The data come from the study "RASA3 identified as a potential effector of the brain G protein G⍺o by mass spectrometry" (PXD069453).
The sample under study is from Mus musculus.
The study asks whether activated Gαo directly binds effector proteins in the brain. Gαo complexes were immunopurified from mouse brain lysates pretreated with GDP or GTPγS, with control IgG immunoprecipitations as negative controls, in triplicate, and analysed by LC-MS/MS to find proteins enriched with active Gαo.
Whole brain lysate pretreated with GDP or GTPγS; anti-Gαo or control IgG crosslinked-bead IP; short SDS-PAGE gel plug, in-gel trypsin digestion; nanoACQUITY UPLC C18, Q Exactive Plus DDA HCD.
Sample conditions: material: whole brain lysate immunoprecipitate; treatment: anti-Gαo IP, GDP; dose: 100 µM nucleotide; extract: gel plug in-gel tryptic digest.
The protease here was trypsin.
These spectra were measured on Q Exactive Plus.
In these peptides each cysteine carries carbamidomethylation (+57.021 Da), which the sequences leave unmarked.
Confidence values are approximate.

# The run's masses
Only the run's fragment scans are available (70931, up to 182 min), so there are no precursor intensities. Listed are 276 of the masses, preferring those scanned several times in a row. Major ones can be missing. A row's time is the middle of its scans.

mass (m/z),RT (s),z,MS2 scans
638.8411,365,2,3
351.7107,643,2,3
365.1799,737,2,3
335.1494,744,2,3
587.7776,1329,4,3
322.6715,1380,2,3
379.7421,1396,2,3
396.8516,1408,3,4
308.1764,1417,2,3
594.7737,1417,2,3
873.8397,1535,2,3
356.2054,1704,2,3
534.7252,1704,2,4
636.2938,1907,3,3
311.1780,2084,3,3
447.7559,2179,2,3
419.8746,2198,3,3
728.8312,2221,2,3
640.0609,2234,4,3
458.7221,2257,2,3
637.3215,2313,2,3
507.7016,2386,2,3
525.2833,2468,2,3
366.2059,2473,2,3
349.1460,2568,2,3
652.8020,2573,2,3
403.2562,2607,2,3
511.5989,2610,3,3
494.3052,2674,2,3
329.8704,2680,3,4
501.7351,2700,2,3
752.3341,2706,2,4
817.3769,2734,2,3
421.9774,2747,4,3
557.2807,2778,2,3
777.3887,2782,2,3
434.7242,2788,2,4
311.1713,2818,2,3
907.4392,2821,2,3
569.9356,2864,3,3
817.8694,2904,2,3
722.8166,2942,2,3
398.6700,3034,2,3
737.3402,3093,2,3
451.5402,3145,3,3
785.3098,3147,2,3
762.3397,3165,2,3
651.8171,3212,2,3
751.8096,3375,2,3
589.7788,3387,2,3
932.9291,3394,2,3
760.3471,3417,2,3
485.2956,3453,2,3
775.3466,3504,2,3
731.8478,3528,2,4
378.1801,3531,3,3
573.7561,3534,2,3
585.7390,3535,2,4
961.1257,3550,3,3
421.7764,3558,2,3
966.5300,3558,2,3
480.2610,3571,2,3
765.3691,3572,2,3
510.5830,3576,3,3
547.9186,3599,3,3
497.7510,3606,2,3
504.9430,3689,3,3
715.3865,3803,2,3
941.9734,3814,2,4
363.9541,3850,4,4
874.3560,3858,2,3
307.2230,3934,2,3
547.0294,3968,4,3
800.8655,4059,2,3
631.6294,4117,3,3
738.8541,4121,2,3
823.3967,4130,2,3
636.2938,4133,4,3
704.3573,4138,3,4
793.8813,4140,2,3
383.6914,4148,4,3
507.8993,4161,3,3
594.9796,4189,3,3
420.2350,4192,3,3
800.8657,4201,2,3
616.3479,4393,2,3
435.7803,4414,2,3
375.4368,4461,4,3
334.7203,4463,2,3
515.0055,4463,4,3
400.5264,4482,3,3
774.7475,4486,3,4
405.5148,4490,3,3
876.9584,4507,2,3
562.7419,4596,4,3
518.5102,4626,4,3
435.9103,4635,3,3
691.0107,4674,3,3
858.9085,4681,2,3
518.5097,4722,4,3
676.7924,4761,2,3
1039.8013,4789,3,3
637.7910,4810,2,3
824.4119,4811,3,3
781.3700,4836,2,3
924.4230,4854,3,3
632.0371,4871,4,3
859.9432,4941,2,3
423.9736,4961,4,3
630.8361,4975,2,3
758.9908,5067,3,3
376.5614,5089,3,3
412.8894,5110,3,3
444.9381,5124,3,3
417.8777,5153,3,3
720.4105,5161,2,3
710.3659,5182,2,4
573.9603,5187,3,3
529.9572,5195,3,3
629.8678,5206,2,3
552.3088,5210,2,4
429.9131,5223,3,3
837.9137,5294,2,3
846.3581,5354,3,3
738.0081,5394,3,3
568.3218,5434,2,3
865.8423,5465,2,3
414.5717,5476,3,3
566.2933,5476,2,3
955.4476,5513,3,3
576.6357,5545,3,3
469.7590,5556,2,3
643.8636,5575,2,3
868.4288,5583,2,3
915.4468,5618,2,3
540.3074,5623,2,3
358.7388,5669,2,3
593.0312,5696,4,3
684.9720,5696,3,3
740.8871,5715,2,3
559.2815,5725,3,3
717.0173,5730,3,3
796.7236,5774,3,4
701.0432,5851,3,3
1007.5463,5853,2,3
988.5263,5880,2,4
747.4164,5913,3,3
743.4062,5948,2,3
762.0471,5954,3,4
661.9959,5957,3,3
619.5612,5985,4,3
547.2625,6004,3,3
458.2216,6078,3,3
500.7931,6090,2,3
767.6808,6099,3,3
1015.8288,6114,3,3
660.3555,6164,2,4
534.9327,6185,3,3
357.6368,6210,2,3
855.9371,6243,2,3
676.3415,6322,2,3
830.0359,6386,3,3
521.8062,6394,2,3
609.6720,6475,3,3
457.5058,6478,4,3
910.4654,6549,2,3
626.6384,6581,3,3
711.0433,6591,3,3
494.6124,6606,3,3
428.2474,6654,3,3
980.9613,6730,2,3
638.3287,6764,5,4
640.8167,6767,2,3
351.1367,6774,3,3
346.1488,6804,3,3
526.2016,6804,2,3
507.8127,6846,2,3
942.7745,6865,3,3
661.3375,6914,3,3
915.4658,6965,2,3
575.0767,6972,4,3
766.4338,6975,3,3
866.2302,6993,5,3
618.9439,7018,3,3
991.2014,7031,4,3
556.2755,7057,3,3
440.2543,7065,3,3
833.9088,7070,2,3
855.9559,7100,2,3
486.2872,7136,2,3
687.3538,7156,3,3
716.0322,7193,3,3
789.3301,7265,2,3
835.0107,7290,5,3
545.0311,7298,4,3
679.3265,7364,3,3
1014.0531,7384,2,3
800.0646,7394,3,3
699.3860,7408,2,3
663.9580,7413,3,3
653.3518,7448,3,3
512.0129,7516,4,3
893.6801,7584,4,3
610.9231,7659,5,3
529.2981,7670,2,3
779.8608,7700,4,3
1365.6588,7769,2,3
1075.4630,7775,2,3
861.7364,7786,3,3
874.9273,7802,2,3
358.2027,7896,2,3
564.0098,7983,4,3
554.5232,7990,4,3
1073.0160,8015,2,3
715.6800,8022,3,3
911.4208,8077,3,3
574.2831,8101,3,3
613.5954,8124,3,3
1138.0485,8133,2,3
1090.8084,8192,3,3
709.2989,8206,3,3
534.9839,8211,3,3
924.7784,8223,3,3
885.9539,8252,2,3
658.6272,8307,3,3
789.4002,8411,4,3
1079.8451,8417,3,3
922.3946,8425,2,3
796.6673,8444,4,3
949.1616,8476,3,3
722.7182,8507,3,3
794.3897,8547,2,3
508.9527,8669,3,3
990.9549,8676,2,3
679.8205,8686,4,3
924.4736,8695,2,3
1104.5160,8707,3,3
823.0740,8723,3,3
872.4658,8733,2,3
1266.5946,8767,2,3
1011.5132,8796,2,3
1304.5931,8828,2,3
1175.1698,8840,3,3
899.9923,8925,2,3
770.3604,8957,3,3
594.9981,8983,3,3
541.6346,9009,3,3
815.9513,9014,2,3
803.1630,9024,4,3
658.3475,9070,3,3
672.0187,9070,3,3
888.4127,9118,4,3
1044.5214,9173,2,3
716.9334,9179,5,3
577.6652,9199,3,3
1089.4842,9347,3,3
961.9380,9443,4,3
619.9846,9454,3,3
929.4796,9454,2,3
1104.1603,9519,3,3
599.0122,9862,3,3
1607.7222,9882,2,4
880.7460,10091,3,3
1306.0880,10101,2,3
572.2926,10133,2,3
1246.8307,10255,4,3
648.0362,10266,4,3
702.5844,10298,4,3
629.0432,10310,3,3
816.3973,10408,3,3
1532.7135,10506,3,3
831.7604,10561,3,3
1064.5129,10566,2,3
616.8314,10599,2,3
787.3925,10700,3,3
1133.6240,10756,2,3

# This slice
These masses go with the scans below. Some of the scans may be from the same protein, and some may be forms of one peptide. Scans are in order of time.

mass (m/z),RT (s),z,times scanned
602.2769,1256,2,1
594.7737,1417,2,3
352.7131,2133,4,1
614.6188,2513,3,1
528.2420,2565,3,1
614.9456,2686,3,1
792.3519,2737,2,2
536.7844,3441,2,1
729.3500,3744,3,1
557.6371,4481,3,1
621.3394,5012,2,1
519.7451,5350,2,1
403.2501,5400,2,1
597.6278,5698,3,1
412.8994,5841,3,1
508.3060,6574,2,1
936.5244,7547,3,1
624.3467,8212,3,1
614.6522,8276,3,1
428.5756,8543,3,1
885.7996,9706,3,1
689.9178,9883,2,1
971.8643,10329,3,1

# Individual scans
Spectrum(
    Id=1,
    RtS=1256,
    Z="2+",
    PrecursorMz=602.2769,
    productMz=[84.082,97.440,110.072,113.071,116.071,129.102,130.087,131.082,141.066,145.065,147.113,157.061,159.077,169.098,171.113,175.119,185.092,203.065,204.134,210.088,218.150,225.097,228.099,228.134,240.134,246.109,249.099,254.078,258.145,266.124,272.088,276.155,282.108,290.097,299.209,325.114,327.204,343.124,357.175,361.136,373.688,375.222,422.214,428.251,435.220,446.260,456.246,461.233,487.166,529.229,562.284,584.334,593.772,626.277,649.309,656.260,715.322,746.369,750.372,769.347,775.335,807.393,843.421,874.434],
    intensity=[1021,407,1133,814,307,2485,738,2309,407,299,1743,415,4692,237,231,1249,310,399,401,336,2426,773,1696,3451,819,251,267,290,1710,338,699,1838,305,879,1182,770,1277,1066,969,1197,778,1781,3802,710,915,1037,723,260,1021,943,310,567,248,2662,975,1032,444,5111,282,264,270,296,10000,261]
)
Matches:
1. ASSDPPSTQDAK 0.99
Protein: Calcium/calmodulin-dependent protein kinase type IV (Camk4, P08414)
Interpreted peaks: 843.421 y8, 746.369 y7, 159.077 b2, 422.214 y8++, 626.277 int PPSTQD, 129.102 y1-H2O, 218.150 y2, 131.082 a2, 147.113 y1, 228.099 b3-H2O, 361.136 b4, 343.124 b4-H2O, 84.082 immonium K-NH3, 649.309 y6, 529.229 int PSTQD, 290.097 int SSD, 373.688 y7++, 130.087 y1-NH3, 272.088 int SSD-H2O, 141.066 b2-H2O, 203.065 int SD, 185.092 int PS, 562.284 y5, 461.233 y4, 246.109 b3

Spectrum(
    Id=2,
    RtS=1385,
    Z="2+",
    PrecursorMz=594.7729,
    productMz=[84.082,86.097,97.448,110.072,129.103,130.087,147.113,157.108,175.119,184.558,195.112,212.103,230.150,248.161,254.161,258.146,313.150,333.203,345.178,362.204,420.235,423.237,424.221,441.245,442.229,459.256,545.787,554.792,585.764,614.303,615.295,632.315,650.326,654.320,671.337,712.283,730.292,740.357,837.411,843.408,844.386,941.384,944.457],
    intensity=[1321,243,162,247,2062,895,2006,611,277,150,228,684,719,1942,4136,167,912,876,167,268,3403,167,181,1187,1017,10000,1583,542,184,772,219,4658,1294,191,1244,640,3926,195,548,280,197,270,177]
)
Matches: unassigned

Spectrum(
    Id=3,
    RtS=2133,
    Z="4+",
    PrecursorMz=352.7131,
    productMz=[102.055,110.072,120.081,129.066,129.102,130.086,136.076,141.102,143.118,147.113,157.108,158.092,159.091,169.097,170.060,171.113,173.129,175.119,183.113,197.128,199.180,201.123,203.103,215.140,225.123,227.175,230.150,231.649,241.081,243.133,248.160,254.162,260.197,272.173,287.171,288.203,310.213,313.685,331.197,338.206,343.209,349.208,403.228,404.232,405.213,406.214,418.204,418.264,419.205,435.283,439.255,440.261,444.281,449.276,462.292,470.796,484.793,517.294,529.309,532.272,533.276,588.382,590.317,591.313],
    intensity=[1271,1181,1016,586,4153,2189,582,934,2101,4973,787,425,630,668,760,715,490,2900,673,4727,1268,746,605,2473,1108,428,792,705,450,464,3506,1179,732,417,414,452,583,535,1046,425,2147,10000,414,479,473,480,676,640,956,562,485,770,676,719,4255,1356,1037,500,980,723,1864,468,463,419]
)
Matches:
1. RPPPPRPVAPPAR 0.85
Protein: Synaptojanin-1 (Synj1, Q8CHC4)
Interpreted peaks: 175.119 y1, 343.209 y3, 254.162 b2, 484.793 b9++, 157.108 y1-H2O, 440.261 y4, 449.276 b8++, 158.092 y1-NH3

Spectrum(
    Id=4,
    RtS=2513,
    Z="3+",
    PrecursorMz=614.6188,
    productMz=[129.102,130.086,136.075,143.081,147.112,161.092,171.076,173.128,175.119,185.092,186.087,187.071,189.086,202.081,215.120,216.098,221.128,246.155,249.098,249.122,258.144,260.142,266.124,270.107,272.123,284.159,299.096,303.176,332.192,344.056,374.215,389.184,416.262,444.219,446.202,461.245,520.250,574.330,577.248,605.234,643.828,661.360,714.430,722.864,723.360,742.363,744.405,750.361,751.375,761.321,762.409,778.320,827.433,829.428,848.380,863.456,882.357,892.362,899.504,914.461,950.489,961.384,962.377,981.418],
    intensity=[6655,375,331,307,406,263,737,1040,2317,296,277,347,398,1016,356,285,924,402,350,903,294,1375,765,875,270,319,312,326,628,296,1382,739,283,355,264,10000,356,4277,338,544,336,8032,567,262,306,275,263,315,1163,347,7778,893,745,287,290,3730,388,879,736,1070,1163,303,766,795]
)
Matches:
1. MKEGMSNNSTTSISQAR 0.98
Protein: Guanine nucleotide-binding protein G(I)/G(S)/G(O) subunit gamma-4 (Gng4, P50153)
Interpreted peaks: 461.245 y4, 661.360 y6, 762.409 y7, 574.330 y5, 863.456 y8, 175.119 y1, 374.215 y3, 260.142 b2, 950.489 y9, 202.081 int SN, 778.320 b7, 892.362 b8, 962.377 b9-NH3, 389.184 b3, 171.076 int ST-H2O, 246.155 y2, 189.086 int ST, 444.219 y4-NH3, 187.071 int EG, 577.248 b5, 961.384 b9-H2O, 258.144 int KE, 216.098 int SQ, 446.202 b4, 161.092 int ST-CO

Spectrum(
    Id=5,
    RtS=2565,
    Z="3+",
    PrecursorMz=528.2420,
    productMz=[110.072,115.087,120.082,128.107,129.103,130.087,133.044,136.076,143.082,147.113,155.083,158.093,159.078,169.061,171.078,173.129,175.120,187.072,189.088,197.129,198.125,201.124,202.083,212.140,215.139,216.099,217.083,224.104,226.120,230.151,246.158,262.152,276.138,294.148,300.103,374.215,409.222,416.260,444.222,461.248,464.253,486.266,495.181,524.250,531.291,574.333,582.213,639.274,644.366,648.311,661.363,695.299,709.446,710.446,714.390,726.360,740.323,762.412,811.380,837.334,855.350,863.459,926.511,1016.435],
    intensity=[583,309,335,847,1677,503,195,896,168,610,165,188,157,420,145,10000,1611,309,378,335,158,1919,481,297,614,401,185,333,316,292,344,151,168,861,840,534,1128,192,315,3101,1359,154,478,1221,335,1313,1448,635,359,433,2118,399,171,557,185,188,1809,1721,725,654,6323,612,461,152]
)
Compared with scan 4, this peptide measures about 259.13 Da lighter. The peaks in common include that scan's y1, y2, y3, y4, y5, y6, y7 and y8. Moved by the same mass: that scan's b4 to 187.072 (b2 here).
Matches:
1. EGMSNNSTTSISQAR 0.99
Protein: Guanine nucleotide-binding protein G(I)/G(S)/G(O) subunit gamma-4 (Gng4, P50153)
Interpreted peaks: 461.248 y4, 661.363 y6, 762.412 y7, 175.120 y1, 574.333 y5, 300.103 b3-H2O, 863.459 y8, 374.215 y3, 169.061 b2-H2O, 246.158 y2, 444.222 y4-NH3, 187.072 b2, 158.093 y1-NH3, 159.078 a2

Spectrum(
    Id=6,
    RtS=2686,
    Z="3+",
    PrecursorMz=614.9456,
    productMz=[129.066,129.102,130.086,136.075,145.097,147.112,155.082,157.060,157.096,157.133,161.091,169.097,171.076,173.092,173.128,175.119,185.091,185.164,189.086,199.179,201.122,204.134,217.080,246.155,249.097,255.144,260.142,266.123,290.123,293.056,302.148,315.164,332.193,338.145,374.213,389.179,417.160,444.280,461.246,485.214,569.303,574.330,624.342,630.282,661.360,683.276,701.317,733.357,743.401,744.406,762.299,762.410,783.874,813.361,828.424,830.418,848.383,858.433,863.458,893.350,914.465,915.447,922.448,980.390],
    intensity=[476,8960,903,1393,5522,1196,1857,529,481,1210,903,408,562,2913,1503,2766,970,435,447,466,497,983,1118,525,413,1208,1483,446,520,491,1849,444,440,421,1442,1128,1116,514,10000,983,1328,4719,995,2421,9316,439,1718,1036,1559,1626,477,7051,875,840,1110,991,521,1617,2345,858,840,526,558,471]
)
Matches:
1. MKEGMSN[+0.9840]NSTTSISQAR 0.50
2. MKEGMSNN[+0.9840]STTSISQAR 0.45
The fragments leave the site open.
Protein: Guanine nucleotide-binding protein G(I)/G(S)/G(O) subunit gamma-4 (Gng4, P50153)
Interpreted peaks for the leading candidate: 461.246 y4, 661.360 y6, 762.410 y7, 574.330 y5, 175.119 y1, 863.458 y8, 744.406 y7-H2O, 173.128 int SI-CO, 260.142 b2, 374.213 y3, 161.091 int ST-CO, 893.350 b8, 171.076 int ST-H2O, 246.155 y2, 201.122 int SI, 189.086 int ST, 315.164 int KEG

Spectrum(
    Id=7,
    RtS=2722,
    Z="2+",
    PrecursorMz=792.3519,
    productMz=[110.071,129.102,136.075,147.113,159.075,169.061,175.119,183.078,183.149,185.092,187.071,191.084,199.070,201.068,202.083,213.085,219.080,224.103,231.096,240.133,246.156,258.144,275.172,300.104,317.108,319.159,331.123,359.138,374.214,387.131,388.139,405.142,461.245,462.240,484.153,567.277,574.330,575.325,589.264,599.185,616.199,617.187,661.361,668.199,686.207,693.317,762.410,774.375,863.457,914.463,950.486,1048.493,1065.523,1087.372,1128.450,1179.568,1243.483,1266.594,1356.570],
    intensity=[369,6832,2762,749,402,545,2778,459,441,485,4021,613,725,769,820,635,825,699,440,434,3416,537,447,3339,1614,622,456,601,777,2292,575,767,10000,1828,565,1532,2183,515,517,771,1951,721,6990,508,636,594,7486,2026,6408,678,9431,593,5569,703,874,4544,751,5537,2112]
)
Relative to scan 5, the neutral mass is about 0.99 Da heavier. The peaks in common include scan 5's y1, y2, y3, y4, y5, y6, y7 and y8.
Matches:
1. EGMSNN[+0.9840]STTSISQAR 0.99
Protein: Guanine nucleotide-binding protein G(I)/G(S)/G(O) subunit gamma-4 (Gng4, P50153)
Interpreted peaks: 461.245 y4, 950.486 y9, 762.410 y7, 661.361 y6, 863.457 y8, 1065.523 y10, 1266.594 y12, 1179.568 y11, 187.071 b2, 246.156 y2, 300.104 b3-H2O, 175.119 y1, 387.131 b4-H2O, 574.330 y5, 616.199 b6-H2O, 317.108 int SNN[+0.9840], 219.080 int MS, 202.083 int SN, 374.214 y3, 201.068 int MS-H2O, 405.142 b4, 617.187 b6-NH3, 191.084 int MS-CO, 1048.493 y10-NH3, 169.061 b2-H2O, 159.075 a2

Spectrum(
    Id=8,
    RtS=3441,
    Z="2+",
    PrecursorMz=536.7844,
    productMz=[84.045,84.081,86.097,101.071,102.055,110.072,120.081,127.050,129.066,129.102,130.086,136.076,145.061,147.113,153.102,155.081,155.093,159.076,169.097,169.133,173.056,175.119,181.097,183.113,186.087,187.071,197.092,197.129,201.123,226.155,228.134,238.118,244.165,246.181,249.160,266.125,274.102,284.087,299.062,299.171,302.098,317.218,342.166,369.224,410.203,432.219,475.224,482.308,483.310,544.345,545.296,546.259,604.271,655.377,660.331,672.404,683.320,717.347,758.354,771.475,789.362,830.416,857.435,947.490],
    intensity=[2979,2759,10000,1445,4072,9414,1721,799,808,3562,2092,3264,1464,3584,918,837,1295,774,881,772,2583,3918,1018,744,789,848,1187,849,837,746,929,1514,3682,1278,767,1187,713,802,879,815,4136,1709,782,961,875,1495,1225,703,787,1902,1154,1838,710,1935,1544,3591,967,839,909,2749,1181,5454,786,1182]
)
Matches:
1. [+27.9949]-SGEVQNLAVK 0.40
2. S[+27.9949]GEVQNLAVK 0.35
The fragments leave the site open.
Protein: Cullin-associated NEDD8-dissociated protein 2 (Cand2, Q6ZQ73), if the peptide is right
Interpreted peaks for the leading candidate: 86.097 immonium L/I, 302.098 b3, 102.055 immonium E, 672.404 y6, 147.113 y1, 129.102 y1-H2O, 84.045 immonium E-H2O, 84.081 immonium K-NH3, 771.475 y7, 173.056 b2, 130.086 y1-NH3, 655.377 y6-NH3, 544.345 y5, 317.218 y3, 145.061 a2, 101.071 immonium Q, 246.181 y2, 299.171 int NLA, 284.087 b3-H2O, 274.102 a3

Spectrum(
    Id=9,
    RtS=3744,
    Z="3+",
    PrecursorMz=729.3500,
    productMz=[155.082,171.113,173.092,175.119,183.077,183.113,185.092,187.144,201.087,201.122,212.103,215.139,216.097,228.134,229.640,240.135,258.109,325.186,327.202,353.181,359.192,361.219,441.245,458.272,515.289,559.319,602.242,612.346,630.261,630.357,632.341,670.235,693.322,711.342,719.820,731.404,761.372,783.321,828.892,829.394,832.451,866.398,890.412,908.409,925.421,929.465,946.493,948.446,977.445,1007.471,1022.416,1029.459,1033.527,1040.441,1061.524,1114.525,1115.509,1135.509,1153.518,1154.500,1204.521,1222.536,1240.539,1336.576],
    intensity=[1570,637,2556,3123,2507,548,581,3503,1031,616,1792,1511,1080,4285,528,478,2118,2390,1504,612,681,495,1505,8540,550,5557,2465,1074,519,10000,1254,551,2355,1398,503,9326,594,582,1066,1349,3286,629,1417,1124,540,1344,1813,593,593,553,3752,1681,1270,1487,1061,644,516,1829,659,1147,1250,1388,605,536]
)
Matches:
1. EAGLSQSHDDLSNTTATPSVR 0.99
Protein: Phospholipid transfer protein C2CD2L (C2cd2l, Q80X80)
Interpreted peaks: 630.357 y6, 731.404 y7, 458.272 y4, 559.319 y5, 1022.416 b10-H2O, 832.451 y8, 175.119 y1, 173.092 a2, 183.077 b2-H2O, 258.109 b3, 1135.509 b11-H2O, 946.493 y9, 441.245 y4-NH3, 1222.536 b12-H2O, 929.465 y9-NH3, 1033.527 y10, 216.097 int SQ, 612.346 y6-H2O, 201.087 b2, 1153.518 b11, 171.113 int GL, 201.122 int LS, 353.181 b4-H2O, 1240.539 b12, 185.092 int PS, 183.113 int LS-H2O, 1336.576 b13-H2O, 229.640 y4++, 361.219 y3

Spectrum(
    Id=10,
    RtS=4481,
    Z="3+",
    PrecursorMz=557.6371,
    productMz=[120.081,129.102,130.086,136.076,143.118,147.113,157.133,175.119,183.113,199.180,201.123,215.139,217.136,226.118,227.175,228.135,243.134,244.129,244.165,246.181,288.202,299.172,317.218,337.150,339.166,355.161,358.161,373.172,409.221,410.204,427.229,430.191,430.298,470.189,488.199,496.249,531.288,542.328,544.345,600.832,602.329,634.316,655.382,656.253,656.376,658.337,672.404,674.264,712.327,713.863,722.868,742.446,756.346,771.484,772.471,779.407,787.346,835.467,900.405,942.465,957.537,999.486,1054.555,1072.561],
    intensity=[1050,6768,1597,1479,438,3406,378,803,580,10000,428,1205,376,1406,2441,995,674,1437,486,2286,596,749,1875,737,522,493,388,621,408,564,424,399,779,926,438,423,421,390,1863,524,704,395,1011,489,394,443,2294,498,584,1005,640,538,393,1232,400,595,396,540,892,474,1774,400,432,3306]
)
Matches:
1. LLEDRSGEVQNLAVK 0.90
Protein: Cullin-associated NEDD8-dissociated protein 2 (Cand2, Q6ZQ73)
Interpreted peaks: 199.180 a2, 129.102 y1-H2O, 147.113 y1, 227.175 b2, 672.404 y6, 246.181 y2, 317.218 y3, 544.345 y5, 957.537 y9, 130.086 y1-NH3, 215.139 int LE-CO, 655.382 y6-NH3, 713.863 y13-H2O++, 228.135 int VQ, 430.298 y4, 299.172 int NLA, 243.134 int LE, 722.868 y13++, 373.172 int SGEV, 779.407 y14++, 600.832 y11++, 427.229 int QNLA, 358.161 int LED

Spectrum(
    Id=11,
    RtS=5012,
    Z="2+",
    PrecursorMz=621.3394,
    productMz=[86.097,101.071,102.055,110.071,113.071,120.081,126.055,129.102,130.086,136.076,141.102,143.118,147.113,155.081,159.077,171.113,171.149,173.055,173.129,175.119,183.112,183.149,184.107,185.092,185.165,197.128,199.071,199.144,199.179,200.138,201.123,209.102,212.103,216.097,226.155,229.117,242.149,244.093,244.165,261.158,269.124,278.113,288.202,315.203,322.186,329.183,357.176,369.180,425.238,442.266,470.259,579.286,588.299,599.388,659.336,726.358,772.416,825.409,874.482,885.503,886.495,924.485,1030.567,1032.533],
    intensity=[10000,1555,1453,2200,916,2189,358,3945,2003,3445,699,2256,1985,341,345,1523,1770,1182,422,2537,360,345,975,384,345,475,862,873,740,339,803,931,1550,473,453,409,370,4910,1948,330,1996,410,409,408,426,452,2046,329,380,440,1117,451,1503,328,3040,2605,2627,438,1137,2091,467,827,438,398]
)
Matches:
1. DGALLIAGSEAPK 0.99
Protein: Potassium voltage-gated channel subfamily KQT member 2 (Kcnq2, Q9Z351)
Interpreted peaks: 86.097 immonium L/I, 244.093 b3, 129.102 y1-H2O, 659.336 y7, 772.416 y8, 885.503 y9, 357.176 b4, 130.086 y1-NH3, 147.113 y1, 244.165 y2, 588.299 y6, 102.055 immonium E, 173.055 b2, 470.259 b5, 216.097 a3, 226.155 y2-H2O, 329.183 a4, 442.266 a5, 315.203 y3, 242.149 int GAL

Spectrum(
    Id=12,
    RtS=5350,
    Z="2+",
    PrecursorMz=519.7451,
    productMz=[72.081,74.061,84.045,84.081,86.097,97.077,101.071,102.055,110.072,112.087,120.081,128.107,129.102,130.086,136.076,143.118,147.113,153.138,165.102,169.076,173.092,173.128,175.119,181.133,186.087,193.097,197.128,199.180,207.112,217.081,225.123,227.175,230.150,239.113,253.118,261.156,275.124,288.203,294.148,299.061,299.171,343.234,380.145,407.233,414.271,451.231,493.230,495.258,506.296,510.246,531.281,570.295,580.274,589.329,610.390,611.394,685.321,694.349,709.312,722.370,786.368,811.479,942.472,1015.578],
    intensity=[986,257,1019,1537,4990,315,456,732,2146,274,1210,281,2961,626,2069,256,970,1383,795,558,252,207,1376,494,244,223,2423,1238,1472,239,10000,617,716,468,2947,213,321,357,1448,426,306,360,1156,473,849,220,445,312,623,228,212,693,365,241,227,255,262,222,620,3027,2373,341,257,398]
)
Matches: no peptide assigned

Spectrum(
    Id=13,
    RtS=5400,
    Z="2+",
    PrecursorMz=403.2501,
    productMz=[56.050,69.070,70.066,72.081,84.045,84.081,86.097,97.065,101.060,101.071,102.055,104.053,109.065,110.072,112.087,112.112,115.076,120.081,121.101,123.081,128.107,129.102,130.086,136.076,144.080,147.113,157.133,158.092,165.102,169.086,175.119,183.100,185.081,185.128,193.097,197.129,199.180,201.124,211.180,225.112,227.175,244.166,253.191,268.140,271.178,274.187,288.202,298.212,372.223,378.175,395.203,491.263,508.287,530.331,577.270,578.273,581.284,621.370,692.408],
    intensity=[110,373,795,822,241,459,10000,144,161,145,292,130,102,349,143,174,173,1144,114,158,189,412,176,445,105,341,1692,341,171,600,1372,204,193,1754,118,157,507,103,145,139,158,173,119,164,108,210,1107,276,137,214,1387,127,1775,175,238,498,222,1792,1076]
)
Matches:
1. IAILGYR 0.90
2. LAILGYR 0.10
The I/L forms fit the peaks equally well.
Protein: ATP-binding cassette sub-family C member 3 (Abcc3, B2RX12) (or a close relative)
Interpreted peaks for the leading candidate: 86.097 immonium L/I, 621.370 y5, 508.287 y4, 185.128 b2, 157.133 a2, 395.203 y3, 175.119 y1, 692.408 y6, 199.180 int IL-CO, 136.076 immonium Y, 158.092 y1-NH3, 298.212 b3, 378.175 y3-NH3, 227.175 int IL, 112.087 immonium R-NH3, 491.263 y4-NH3

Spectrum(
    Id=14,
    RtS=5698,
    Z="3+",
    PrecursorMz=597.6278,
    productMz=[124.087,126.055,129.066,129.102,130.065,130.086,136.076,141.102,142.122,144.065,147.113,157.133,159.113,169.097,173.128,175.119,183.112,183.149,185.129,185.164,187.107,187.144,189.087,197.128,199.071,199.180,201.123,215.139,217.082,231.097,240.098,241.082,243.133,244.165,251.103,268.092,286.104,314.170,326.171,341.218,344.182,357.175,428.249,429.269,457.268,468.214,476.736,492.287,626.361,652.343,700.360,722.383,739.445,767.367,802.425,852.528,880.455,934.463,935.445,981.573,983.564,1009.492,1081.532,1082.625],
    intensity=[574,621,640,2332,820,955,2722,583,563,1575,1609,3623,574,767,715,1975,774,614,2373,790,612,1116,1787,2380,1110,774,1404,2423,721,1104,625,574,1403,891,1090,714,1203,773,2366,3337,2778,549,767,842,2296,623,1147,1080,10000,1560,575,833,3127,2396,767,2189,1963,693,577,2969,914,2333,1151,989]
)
Matches:
1. DTSVLGHFAYNSASPPK 0.99
Protein: TBC1 domain family, member 19 (Tbc1d19, Q8VDV7)
Interpreted peaks: 341.218 y3, 136.076 immonium Y, 129.102 y1-H2O, 189.087 a2, 147.113 y1, 286.104 b3-H2O, 1081.532 y10, 199.071 b2-H2O, 130.086 y1-NH3, 244.165 y2, 428.249 y4, 217.082 b2, 934.463 y9, 700.360 y7

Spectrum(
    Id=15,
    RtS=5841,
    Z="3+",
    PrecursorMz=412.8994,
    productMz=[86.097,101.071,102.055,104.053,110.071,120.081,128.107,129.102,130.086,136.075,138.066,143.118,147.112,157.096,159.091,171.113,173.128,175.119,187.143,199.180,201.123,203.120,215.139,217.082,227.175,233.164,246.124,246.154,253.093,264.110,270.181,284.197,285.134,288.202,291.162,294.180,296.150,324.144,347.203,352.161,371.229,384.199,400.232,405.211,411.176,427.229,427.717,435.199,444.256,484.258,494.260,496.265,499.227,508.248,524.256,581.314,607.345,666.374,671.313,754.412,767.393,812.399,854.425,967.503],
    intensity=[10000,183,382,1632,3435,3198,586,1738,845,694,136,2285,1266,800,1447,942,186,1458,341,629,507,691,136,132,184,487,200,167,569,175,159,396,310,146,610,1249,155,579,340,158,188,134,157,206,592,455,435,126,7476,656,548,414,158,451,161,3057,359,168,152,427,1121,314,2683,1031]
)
Matches:
1. VGILSWHPTAR 0.99
Protein: Coronin-6 (Coro6, Q920M5)
Interpreted peaks: 86.097 immonium L/I, 444.256 y4, 110.071 immonium H, 581.314 y5, 854.425 y7, 143.118 int GI-CO, 129.102 a2, 175.119 y1, 159.091 immonium W, 767.393 y6, 967.503 y8, 171.113 int GI, 157.096 b2, 484.258 y8++, 199.180 int IL-CO, 291.162 y5++, 411.176 int SWH, 324.144 int WH, 201.123 int LS, 427.229 y4-NH3, 427.717 y7++, 496.265 b9++, 284.197 int GIL, 347.203 y3, 371.229 int GILS, 173.128 int LS-CO, 227.175 int IL, 246.154 y2, 270.181 b3, 296.150 int WH-CO, 384.199 y6++

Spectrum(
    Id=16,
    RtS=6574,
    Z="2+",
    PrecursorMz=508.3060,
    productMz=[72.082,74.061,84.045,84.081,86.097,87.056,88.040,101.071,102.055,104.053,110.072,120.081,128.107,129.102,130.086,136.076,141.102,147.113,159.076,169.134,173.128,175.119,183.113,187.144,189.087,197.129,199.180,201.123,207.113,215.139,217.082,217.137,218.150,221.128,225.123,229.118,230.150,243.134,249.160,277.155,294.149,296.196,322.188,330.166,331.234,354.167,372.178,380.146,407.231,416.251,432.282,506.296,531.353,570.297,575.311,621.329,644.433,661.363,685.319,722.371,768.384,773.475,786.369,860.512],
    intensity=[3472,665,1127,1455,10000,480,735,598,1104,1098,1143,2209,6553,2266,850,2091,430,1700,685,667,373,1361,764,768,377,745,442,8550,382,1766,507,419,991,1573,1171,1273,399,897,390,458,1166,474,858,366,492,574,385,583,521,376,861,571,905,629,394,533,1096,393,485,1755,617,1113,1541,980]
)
Matches:
1. [+42.0106]-LSEIVTLAK 0.90
Protein: Succinate--CoA ligase [ADP-forming] subunit beta, mitochondrial (Sucla2, Q9Z2I9)
Interpreted peaks: 86.097 immonium L/I, 201.123 y2-NH3, 128.107 a1, 72.082 immonium V, 129.102 y1-H2O, 215.139 a2, 147.113 y1, 84.081 immonium K-NH3, 225.123 b2-H2O, 84.045 immonium E-H2O, 773.475 y7, 102.055 immonium E, 644.433 y6, 218.150 y2, 860.512 y8, 531.353 y5, 243.134 b2, 432.282 y4, 130.086 y1-NH3, 74.061 immonium T, 354.167 b3-H2O, 217.082 int SE, 331.234 y3, 372.178 b3, 189.087 int SE-CO, 330.166 int SEI

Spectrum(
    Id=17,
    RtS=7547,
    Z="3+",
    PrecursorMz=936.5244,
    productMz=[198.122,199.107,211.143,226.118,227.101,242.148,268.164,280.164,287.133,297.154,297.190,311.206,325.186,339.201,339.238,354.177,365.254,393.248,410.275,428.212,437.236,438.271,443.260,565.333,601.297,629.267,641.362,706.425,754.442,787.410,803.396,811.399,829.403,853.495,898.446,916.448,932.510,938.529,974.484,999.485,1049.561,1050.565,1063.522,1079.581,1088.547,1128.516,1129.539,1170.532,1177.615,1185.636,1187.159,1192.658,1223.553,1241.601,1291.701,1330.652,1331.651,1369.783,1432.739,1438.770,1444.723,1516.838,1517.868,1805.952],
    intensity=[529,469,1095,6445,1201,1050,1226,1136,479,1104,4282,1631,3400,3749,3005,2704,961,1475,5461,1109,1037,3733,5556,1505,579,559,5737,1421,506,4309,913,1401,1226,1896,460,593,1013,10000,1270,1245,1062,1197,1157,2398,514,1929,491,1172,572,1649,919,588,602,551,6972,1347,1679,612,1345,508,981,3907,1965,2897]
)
Matches:
1. GPAVLPEPLKPQAAFPQQPSLPTPAQK 0.90
Protein: Synaptojanin-1 (Synj1, Q8CHC4)
Interpreted peaks: 938.529 y9, 1291.701 y12, 226.118 b3, 641.362 y6, 443.260 y4, 410.275 a5, 297.190 a4, 1516.838 b15, 438.271 b5, 325.186 b4, 339.238 int PLK, 1805.952 y17, 354.177 int PQQ, 1185.636 y22++, 565.333 int PEPLK, 268.164 int PAV, 227.101 int PE, 1050.565 y10-NH3 M+1, 297.154 int PQA, 211.143 int LP, 1049.561 y10-NH3, 437.236 int LPEP, 1369.783 b14, 1177.615 y11-NH3, 198.122 a3, 1438.770 y13, 754.442 y7, 199.107 int PT

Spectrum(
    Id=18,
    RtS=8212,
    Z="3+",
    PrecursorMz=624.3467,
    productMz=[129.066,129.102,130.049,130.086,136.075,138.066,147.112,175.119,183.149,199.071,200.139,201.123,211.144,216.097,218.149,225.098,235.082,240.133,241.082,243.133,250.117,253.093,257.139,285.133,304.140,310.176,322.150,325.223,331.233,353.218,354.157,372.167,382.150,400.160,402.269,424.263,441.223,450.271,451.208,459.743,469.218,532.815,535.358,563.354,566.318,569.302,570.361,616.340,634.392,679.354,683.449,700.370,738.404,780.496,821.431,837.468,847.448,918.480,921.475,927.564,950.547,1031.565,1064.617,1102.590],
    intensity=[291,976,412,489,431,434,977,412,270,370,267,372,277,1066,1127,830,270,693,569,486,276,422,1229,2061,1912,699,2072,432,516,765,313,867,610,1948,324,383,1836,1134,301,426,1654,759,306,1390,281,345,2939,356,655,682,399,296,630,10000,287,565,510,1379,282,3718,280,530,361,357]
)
Matches:
1. TNVIQHDLLVDSLIYK 0.90
Protein: TBC1 domain family, member 19 (Tbc1d19, Q8VDV7)
Interpreted peaks: 216.097 b2, 147.112 y1, 129.102 y1-H2O, 310.176 y2, 738.404 y6, 837.468 y7, 130.086 y1-NH3, 136.075 immonium Y, 199.071 b2-NH3, 921.475 b8, 950.547 y8

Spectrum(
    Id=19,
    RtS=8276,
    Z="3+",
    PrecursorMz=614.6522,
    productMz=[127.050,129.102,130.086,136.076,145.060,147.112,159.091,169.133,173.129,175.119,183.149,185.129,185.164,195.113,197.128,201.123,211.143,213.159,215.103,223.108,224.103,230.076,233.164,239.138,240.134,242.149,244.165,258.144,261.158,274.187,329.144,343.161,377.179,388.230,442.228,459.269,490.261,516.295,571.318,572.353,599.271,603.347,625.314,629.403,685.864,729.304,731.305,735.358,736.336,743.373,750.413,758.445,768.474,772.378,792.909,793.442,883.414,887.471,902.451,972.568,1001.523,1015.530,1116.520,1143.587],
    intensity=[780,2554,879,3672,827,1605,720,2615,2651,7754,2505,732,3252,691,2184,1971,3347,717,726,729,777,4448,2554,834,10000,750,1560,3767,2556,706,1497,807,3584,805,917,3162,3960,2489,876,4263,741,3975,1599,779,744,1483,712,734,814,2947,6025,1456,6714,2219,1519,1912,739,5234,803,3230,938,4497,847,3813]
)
Matches:
1. GSLVDNIQQHFLLSDR 0.99
Protein: Acidic fibroblast growth factor intracellular-binding protein (Fibp, Q9JI19)
Interpreted peaks: 240.134 b3-H2O, 175.119 y1, 750.413 y6, 887.471 y7, 1015.530 y8, 230.076 int DN, 603.347 y5, 490.261 y4, 1143.587 y9, 258.144 b3, 377.179 y3, 185.164 int LV-CO, 743.373 y12++, 173.129 int SL-CO, 261.158 int FL, 233.164 int FL-CO, 201.123 int SL, 792.909 y13++, 329.144 int VDN, 442.228 int LVDN, 145.060 b2, 343.161 int DNI, 127.050 b2-H2O, 242.149 int IQ, 685.864 y11++, 215.103 int VD, 213.159 int LV

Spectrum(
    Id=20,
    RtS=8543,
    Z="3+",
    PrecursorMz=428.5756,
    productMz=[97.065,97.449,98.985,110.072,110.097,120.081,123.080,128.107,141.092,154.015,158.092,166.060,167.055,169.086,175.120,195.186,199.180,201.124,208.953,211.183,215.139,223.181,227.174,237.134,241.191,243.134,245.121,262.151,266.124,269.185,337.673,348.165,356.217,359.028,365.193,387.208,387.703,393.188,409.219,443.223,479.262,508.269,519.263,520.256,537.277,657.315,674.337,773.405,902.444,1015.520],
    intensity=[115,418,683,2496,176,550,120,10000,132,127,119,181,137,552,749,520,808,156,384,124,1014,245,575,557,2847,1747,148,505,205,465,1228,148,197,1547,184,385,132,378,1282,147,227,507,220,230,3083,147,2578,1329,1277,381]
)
Matches: no confident match

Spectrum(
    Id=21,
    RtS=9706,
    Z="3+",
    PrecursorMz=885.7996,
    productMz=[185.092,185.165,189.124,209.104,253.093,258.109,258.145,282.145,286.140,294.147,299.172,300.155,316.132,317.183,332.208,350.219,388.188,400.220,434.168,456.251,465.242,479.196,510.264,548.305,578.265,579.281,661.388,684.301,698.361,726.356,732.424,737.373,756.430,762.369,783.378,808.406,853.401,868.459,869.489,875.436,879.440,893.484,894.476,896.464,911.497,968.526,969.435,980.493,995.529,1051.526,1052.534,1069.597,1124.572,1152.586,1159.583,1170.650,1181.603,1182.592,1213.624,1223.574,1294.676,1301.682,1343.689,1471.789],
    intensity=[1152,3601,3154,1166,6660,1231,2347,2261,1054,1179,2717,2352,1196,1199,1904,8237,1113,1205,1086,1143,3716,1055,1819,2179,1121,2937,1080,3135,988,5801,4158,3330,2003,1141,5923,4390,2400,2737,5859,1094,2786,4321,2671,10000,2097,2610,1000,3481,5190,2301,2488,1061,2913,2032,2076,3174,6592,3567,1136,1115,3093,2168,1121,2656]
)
Matches: no reliable match

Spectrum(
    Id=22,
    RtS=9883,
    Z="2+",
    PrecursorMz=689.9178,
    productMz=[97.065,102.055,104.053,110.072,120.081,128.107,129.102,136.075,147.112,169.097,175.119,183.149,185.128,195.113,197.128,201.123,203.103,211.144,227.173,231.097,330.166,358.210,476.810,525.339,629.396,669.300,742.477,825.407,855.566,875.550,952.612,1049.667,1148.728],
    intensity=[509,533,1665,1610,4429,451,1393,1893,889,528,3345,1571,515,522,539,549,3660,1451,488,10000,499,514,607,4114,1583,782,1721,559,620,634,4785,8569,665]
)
Matches:
1. TEVPPLLLILDR 0.99
Protein: Vacuolar protein sorting-associated protein 45 (Vps45, P97390)
Interpreted peaks: 231.097 b2, 1049.667 y9, 952.612 y8, 525.339 y9++, 203.103 a2, 175.119 y1, 742.477 y6, 629.396 y5, 183.149 int PL-CO, 211.144 int PL, 1148.728 y10, 855.566 y7, 476.810 y8++, 197.128 int VP, 102.055 immonium E, 195.113 int PP, 330.166 b3, 227.173 int LL

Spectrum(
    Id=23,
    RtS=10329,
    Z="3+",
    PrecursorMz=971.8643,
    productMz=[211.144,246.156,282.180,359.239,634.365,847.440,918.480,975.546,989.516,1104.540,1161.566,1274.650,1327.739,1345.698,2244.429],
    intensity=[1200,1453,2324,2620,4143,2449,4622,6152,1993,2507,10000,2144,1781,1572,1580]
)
Matches:
1. AAQLHLPLMPLAALQALGDAASCQLLAR 0.90
Protein: 40-kDa huntingtin-associated protein (F8a1, Q00558)
Interpreted peaks: 1161.566 y11, 975.546 b9, 918.480 y8, 634.365 b6, 359.239 y3, 1104.540 y10, 847.440 y7, 282.180 int PLA, 1274.650 y12, 989.516 y9, 1327.739 b13, 1345.698 y13, 246.156 y2, 211.144 int LP

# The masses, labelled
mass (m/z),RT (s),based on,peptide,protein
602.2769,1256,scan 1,ASSDPPSTQDAK,Camk4
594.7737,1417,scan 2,not assigned,-
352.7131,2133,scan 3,RPPPPRPVAPPAR,Synj1
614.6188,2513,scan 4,MKEGMSNNSTTSISQAR,Gng4
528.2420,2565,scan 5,EGMSNNSTTSISQAR,Gng4
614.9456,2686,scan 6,MKEGMSN[+0.9840]NSTTSISQAR (site uncertain),Gng4
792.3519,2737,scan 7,EGMSNN[+0.9840]STTSISQAR,Gng4
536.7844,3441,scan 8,[+27.9949]-SGEVQNLAVK (only a guess),"Cand2, if the peptide is right"
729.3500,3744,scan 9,EAGLSQSHDDLSNTTATPSVR,C2cd2l
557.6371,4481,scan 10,LLEDRSGEVQNLAVK,Cand2
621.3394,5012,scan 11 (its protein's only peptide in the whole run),DGALLIAGSEAPK,Kcnq2 (rests on one peptide)
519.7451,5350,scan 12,not assigned,-
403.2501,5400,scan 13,IAILGYR,Abcc3 (or a close relative)
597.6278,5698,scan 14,DTSVLGHFAYNSASPPK,Tbc1d19
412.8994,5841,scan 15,VGILSWHPTAR,Coro6
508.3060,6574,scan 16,[+42.0106]-LSEIVTLAK,Sucla2
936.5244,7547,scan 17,GPAVLPEPLKPQAAFPQQPSLPTPAQK,Synj1
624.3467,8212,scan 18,TNVIQHDLLVDSLIYK,Tbc1d19
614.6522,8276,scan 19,GSLVDNIQQHFLLSDR,Fibp
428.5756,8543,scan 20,not assigned,-
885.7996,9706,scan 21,not assigned,-
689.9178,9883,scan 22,TEVPPLLLILDR,Vps45
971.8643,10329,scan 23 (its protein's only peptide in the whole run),AAQLHLPLMPLAALQALGDAASCQLLAR,F8a1 (rests on one peptide)

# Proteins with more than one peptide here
- Scans 3 and 17: 2 peptides of Synaptojanin-1 (Synj1, Q8CHC4). These scans cover residues 1104-1116 and 1230-1256 of its 1574 residues.
- Scans 4, 5, 6 and 7: 2 peptides of Guanine nucleotide-binding protein G(I)/G(S)/G(O) subunit gamma-4 (Gng4, P50153). These scans cover residues 1-17 of its 75 residues.
- Scans 14 and 18: 2 peptides of TBC1 domain family, member 19 (Tbc1d19, Q8VDV7). These scans cover residues 282-297 and 326-342 of its 526 residues.